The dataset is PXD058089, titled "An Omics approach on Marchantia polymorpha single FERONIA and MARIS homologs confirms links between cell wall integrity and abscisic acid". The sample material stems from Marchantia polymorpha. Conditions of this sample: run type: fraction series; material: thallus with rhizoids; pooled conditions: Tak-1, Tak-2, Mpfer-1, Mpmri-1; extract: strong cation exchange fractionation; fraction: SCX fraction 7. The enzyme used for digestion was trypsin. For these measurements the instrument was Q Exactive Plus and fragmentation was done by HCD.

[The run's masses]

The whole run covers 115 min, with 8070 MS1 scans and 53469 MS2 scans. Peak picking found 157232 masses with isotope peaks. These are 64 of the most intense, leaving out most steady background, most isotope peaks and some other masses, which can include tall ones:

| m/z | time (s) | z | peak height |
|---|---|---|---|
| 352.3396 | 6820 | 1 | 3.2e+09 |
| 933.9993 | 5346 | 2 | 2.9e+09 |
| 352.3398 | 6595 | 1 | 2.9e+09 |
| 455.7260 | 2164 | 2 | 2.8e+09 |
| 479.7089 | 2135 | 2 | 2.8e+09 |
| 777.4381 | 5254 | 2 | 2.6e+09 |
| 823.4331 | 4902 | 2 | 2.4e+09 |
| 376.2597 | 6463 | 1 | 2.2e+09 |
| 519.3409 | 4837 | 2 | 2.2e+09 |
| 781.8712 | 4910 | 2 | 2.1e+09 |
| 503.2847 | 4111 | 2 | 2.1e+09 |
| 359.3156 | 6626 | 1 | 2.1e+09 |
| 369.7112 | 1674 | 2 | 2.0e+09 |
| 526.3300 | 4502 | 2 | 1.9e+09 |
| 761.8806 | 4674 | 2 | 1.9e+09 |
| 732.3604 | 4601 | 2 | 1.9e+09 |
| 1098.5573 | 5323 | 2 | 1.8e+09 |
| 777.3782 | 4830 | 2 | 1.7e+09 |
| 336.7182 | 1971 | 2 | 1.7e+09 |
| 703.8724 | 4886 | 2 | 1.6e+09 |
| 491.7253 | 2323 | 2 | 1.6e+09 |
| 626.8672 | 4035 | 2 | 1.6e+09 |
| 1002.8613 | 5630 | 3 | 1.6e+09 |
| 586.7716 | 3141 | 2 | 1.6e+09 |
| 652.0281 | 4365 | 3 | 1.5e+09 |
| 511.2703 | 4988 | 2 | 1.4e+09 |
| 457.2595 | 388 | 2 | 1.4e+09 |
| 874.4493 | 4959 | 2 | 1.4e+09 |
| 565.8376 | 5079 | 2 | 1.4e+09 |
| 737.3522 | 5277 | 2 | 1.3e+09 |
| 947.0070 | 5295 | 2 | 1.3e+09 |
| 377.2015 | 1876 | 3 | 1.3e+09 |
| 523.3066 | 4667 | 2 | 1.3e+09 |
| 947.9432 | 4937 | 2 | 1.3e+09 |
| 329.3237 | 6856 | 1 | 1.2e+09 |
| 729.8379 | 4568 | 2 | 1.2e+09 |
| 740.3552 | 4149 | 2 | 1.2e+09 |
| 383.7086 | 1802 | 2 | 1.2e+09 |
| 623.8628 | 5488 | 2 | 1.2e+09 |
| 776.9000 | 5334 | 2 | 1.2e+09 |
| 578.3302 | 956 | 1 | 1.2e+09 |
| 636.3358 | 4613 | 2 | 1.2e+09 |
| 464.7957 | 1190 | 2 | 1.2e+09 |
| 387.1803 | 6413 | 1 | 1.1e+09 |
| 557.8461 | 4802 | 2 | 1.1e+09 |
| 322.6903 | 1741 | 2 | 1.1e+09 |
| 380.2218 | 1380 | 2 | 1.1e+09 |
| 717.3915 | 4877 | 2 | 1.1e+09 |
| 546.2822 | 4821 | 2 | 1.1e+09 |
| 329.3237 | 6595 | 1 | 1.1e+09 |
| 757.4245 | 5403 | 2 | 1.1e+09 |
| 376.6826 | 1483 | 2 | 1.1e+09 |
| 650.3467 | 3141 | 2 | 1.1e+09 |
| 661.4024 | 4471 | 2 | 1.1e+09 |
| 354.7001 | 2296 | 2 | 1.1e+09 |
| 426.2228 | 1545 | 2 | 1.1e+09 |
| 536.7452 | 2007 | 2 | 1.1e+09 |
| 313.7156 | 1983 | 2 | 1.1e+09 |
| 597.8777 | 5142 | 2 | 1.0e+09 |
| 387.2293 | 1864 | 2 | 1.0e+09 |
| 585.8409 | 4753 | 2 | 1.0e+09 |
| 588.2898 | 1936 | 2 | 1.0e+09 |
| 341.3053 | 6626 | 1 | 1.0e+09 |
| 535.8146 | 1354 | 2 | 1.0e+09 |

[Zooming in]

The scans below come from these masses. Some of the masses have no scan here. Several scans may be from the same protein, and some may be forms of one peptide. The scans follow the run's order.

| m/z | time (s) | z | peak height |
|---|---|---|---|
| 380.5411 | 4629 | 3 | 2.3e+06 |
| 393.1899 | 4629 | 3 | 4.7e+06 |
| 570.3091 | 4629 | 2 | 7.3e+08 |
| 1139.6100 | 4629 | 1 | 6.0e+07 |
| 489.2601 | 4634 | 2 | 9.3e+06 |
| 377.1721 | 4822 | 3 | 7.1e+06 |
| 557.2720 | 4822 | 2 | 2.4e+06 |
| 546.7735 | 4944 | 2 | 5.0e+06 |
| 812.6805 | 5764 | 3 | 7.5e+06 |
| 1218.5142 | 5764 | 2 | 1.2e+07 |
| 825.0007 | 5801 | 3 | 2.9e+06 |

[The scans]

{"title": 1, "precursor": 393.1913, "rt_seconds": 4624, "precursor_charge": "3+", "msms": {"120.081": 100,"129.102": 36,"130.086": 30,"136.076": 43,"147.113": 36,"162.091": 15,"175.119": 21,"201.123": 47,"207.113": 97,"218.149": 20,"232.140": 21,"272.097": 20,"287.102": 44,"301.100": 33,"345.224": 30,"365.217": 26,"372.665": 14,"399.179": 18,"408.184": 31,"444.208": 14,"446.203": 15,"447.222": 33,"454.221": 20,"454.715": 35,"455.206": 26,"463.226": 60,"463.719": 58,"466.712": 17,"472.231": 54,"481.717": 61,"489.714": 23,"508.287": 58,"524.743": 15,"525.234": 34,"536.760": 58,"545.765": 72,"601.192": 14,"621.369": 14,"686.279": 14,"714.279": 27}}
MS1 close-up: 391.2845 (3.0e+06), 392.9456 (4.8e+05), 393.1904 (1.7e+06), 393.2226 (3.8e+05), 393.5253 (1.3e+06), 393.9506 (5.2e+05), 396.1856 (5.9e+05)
Shortlist:
#1 SFQAELVFAK with a calcium ion in place of two protons (+37.947 Da); the site is not settled | high
Protein: Ribulose bisphosphate carboxylase/oxygenase activase, chloroplastic (AXG93_3242s1460, A0A176WIP6)
Peaks accounted for: 147.113 is y1+, 218.149 is y2+, 365.217 is y3+, 472.231 is y8++, 545.765 is y9++, 601.192 is b5+, 714.279 is b6+, 129.102 is y1-H2O+, 130.086 is y1-NH3+, 201.123 is y2-NH3+, 463.226 is y8-H2O++, 463.719 is y8-NH3++, 536.760 is y9-H2O++, 207.113 is a2+, 686.279 is a6+, 120.081 is immonium F

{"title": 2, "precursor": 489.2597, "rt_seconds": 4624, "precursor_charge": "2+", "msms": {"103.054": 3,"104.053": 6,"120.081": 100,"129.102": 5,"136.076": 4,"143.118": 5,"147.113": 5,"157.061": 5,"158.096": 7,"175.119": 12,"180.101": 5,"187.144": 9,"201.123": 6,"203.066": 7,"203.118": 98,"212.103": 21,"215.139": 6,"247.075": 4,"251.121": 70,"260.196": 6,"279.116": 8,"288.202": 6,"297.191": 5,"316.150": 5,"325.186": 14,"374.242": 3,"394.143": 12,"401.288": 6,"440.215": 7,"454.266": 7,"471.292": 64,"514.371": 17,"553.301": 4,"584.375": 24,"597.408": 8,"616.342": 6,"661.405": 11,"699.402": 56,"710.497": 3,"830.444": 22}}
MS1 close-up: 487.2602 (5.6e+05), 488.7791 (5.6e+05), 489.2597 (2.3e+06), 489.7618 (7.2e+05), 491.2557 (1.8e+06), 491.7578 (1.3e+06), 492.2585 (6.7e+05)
Shortlist:
#1 FMDLPNIK | very high
Protein: Ribulose bisphosphate carboxylase/oxygenase activase, chloroplastic (AXG93_3242s1460, A0A176WIP6)
Peaks accounted for: 147.113 is y1+, 260.196 is y2+, 374.242 is y3+, 471.292 is y4+, 584.375 is y5+, 699.402 is y6+, 830.444 is y7+, 279.116 is b2+, 394.143 is b3+, 129.102 is y1-H2O+, 454.266 is y4-NH3+, 251.121 is a2+, 212.103 is int. PN, 247.075 is int. MD, 325.186 is int. LPN, 440.215 is int. DLPN, 104.053 is immonium M, 120.081 is immonium F

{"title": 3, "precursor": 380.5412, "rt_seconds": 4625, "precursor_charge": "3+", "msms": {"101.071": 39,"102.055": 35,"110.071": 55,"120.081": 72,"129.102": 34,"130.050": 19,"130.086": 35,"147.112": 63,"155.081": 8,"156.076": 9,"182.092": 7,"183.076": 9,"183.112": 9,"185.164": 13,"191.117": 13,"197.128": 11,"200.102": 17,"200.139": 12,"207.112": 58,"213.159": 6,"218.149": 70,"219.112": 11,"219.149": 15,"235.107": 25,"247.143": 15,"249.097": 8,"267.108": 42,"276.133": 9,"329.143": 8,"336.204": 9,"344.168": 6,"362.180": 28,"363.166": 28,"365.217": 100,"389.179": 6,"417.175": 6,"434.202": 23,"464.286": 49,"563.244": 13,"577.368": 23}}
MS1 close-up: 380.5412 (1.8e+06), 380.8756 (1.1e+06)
Relative to scan 1, the neutral mass is about 37.95 Da lighter. Shared peaks include scan 1's y1+, y2+ and y3+. Moved by the same mass: that scan's b5+ to 563.244.
Shortlist:
#1 SFQAELVFAK | very high
Protein: Ribulose bisphosphate carboxylase/oxygenase activase, chloroplastic (AXG93_3242s1460, A0A176WIP6)
Peaks accounted for: 147.112 is y1+, 218.149 is y2+, 365.217 is y3+, 183.112 is y3++, 464.286 is y4+, 577.368 is y5+, 235.107 is b2+, 363.166 is b3+, 434.202 is b4+, 563.244 is b5+, 129.102 is y1-H2O+, 130.086 is y1-NH3+, 200.139 is y2-H2O+, 417.175 is b4-NH3+, 207.112 is a2+, 185.164 is int. LV-CO, 191.117 is int. FA-CO, 200.102 is int. QA, 213.159 is int. LV, 219.112 is int. FA, 219.149 is int. VF-CO, 247.143 is int. VF, 276.133 is int. FQ, 329.143 is int. QAE, 101.071 is immonium Q, 102.055 is immonium E, 120.081 is immonium F

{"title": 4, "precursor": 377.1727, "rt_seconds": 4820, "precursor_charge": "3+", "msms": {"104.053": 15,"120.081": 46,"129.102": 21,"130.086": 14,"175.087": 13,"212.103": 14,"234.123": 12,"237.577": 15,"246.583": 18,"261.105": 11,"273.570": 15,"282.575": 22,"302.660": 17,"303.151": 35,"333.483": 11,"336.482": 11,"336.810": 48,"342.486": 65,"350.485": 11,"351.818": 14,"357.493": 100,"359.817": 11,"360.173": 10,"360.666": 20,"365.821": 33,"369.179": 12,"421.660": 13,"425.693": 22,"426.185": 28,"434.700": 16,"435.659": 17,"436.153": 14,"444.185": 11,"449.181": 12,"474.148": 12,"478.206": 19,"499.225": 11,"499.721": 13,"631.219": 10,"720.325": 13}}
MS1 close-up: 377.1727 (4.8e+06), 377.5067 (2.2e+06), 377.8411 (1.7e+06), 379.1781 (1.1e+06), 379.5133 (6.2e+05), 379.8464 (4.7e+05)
Shortlist:
#1 NFMDLPNIK and a calcium ion in place of two protons (+37.947 Da), position not fixed by the fragments | very low
Protein: Ribulose bisphosphate carboxylase/oxygenase activase, chloroplastic (AXG93_3242s1460, A0A176WIP6), if the peptide is right
Peaks accounted for: 369.179 is y6++, 434.700 is y7++, 129.102 is y1-H2O+, 130.086 is y1-NH3+, 720.325 is y6-NH3+, 360.173 is y6-H2O++, 360.666 is y6-NH3++, 425.693 is y7-H2O++, 426.185 is y7-NH3++, 499.225 is y8-H2O++, 499.721 is y8-NH3++, 234.123 is a2+, 104.053 is immonium M, 120.081 is immonium F

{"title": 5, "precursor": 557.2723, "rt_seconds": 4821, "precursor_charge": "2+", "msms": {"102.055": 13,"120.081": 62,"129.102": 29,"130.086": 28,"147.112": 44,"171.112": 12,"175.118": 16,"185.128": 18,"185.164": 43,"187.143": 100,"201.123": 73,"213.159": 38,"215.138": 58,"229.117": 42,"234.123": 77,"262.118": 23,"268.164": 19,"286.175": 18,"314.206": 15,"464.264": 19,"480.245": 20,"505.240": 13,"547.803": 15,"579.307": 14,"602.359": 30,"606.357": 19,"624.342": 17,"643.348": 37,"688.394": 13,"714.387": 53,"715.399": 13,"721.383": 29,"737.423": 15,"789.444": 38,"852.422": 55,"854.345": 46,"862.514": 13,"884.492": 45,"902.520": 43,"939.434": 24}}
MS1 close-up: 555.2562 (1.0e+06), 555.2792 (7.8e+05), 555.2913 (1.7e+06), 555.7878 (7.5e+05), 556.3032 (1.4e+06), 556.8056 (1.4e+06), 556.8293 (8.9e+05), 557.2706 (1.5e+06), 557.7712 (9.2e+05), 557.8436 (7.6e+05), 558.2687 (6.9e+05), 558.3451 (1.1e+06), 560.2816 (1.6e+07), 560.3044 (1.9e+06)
Shortlist:
#1 NFMDLPNIK, carrying a sodium ion in place of a proton (+21.982 Da) at an undetermined site | high
Protein: Ribulose bisphosphate carboxylase/oxygenase activase, chloroplastic (AXG93_3242s1460, A0A176WIP6)
Peaks accounted for: 147.112 is y1+, 721.383 is y6+, 852.422 is y7+, 262.118 is b2+, 854.345 is b7+, 129.102 is y1-H2O+, 130.086 is y1-NH3+, 234.123 is a2+, 120.081 is immonium F

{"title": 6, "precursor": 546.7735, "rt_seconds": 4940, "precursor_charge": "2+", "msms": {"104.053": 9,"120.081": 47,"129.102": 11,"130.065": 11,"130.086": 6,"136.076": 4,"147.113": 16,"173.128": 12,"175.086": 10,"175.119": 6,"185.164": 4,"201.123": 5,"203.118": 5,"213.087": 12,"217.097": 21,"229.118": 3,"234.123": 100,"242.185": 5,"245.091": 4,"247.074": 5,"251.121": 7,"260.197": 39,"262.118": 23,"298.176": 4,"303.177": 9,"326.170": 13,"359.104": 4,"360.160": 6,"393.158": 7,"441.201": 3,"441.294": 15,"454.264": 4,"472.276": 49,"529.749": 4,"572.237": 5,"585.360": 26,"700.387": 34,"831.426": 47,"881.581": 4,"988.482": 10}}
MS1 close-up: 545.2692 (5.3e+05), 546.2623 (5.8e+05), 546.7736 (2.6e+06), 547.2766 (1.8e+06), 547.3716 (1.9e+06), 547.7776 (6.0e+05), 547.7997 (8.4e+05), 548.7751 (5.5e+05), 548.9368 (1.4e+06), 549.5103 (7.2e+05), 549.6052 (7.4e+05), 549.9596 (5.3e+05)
Against scan 5, the neutral mass is about 21.00 Da lighter. Recurring here: scan 5's b2+ and y1+. Shifted by that mass: that scan's y6+ to 700.387, y7+ to 831.426.
Shortlist:
#1 NFMDLPN[Deamidated]IK | very high
Protein: Ribulose bisphosphate carboxylase/oxygenase activase, chloroplastic (AXG93_3242s1460, A0A176WIP6)
Peaks accounted for: 147.113 is y1+, 260.197 is y2+, 472.276 is y4+, 585.360 is y5+, 700.387 is y6+, 831.426 is y7+, 262.118 is b2+, 393.158 is b3+, 129.102 is y1-H2O+, 130.086 is y1-NH3+, 242.185 is y2-H2O+, 454.264 is y4-H2O+, 245.091 is b2-NH3+, 234.123 is a2+, 201.123 is int. DL-CO, 213.087 is int. PN[Deamidated], 229.118 is int. DL, 247.074 is int. MD, 326.170 is int. DLP, 360.160 is int. MDL, 104.053 is immonium M, 120.081 is immonium F

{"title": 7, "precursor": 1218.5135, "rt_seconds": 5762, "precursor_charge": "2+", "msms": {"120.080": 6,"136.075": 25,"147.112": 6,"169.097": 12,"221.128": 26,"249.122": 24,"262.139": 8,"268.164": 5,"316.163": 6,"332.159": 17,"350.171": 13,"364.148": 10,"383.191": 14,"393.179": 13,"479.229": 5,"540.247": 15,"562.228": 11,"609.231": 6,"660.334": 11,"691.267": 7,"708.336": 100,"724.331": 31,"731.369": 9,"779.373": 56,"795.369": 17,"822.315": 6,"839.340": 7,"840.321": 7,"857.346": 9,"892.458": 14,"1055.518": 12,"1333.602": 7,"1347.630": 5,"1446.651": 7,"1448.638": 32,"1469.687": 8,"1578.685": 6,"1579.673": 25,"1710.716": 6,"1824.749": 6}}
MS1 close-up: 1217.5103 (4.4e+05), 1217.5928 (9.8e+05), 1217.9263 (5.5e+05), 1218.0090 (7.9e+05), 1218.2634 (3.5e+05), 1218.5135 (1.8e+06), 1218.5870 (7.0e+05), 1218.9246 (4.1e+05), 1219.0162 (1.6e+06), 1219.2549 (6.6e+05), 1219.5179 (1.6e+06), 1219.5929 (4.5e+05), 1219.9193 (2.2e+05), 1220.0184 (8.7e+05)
Shortlist:
#1 TFTFDNMMN[Deamidated]DYYIAPAFMDK | very high
Protein: Ribulose bisphosphate carboxylase/oxygenase activase, chloroplastic (AXG93_3242s1460, A0A176WIP6)
Peaks accounted for: 147.112 is y1+, 262.139 is y2+, 393.179 is y3+, 540.247 is y4+, 708.336 is y6+, 779.373 is y7+, 892.458 is y8+, 1055.518 is y9+, 1333.602 is y11+, 1448.638 is y12+, 1579.673 is y13+, 1710.716 is y14+, 1824.749 is y15+, 249.122 is b2+, 350.171 is b3+, 857.346 is b7+, 332.159 is b3-H2O+, 479.229 is b4-H2O+, 839.340 is b7-H2O+, 840.321 is b7-NH3+, 221.128 is a2+, 169.097 is int. AP, 316.163 is int. PAF, 364.148 is int. TFD, 562.228 is int. PAFMD, 120.080 is immonium F, 136.075 is immonium Y

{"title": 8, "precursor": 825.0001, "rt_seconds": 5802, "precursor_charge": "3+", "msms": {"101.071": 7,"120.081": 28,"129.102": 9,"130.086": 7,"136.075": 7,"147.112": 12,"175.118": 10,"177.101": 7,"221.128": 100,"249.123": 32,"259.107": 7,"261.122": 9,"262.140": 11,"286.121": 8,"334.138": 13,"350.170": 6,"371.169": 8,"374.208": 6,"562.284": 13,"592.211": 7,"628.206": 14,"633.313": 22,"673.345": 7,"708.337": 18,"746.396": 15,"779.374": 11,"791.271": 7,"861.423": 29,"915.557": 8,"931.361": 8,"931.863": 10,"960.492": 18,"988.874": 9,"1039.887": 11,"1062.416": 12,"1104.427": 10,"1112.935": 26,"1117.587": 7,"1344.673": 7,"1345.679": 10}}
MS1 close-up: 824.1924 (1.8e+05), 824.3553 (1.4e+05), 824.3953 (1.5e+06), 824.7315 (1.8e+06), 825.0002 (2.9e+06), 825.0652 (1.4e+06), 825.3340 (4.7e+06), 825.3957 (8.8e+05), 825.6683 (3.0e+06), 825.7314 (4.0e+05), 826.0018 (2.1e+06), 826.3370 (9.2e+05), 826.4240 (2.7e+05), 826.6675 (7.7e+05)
Shortlist:
#1 TFTFDNMMNDYYIAPAFMDK with a calcium ion in place of two protons (+37.947 Da); the site is not settled | low
Protein: Ribulose bisphosphate carboxylase/oxygenase activase, chloroplastic (AXG93_3242s1460, A0A176WIP6), if the peptide is right
Peaks accounted for: 147.112 is y1+, 262.140 is y2+, 708.337 is y6+, 779.374 is y7+, 931.361 is y15++, 988.874 is y16++, 1062.416 is y17++, 1112.935 is y18++, 249.123 is b2+, 350.170 is b3+, 129.102 is y1-H2O+, 130.086 is y1-NH3+, 1104.427 is y18-NH3++, 221.128 is a2+, 120.081 is immonium F, 136.075 is immonium Y, 931.863 is y15++ isotope

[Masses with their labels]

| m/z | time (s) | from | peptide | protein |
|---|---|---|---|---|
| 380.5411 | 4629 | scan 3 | SFQAELVFAK | Ribulose bisphosphate carboxylase/oxygenase activase, chloroplastic (A0A176WIP6) |
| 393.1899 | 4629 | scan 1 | SFQAELVFAK with a calcium ion in place of two protons (+37.947 Da) (unlocalised) | Ribulose bisphosphate carboxylase/oxygenase activase, chloroplastic (A0A176WIP6) |
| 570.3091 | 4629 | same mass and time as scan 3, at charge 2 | SFQAELVFAK | Ribulose bisphosphate carboxylase/oxygenase activase, chloroplastic (A0A176WIP6) |
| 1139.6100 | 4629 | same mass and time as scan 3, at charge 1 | SFQAELVFAK | Ribulose bisphosphate carboxylase/oxygenase activase, chloroplastic (A0A176WIP6) |
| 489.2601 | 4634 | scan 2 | FMDLPNIK | Ribulose bisphosphate carboxylase/oxygenase activase, chloroplastic (A0A176WIP6) |
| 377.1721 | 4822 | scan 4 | NFMDLPNIK and a calcium ion in place of two protons (+37.947 Da), position not fixed by the fragments (only a guess) | Ribulose bisphosphate carboxylase/oxygenase activase, chloroplastic (A0A176WIP6), if the peptide is right |
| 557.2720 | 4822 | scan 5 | NFMDLPNIK with a sodium ion in place of a proton (+21.982 Da) (unlocalised) | Ribulose bisphosphate carboxylase/oxygenase activase, chloroplastic (A0A176WIP6) |
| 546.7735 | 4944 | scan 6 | NFMDLPN[Deamidated]IK | Ribulose bisphosphate carboxylase/oxygenase activase, chloroplastic (A0A176WIP6) |
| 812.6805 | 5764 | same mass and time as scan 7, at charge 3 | TFTFDNMMN[Deamidated]DYYIAPAFMDK | Ribulose bisphosphate carboxylase/oxygenase activase, chloroplastic (A0A176WIP6) |
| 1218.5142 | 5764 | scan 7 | TFTFDNMMN[Deamidated]DYYIAPAFMDK | Ribulose bisphosphate carboxylase/oxygenase activase, chloroplastic (A0A176WIP6) |
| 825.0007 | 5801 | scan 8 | TFTFDNMMNDYYIAPAFMDK + a calcium ion in place of two protons (+37.947 Da) (site open) (only a guess) | Ribulose bisphosphate carboxylase/oxygenase activase, chloroplastic (A0A176WIP6), if the peptide is right |

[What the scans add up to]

- Scans 1, 2, 3, 5, 6 and 7: 4 peptides of Ribulose bisphosphate carboxylase/oxygenase activase, chloroplastic (AXG93_3242s1460, A0A176WIP6). These scans cover residues 121-140, 148-156 and 172-181 of its 479 residues. Scans 4 and 8 may belong here too.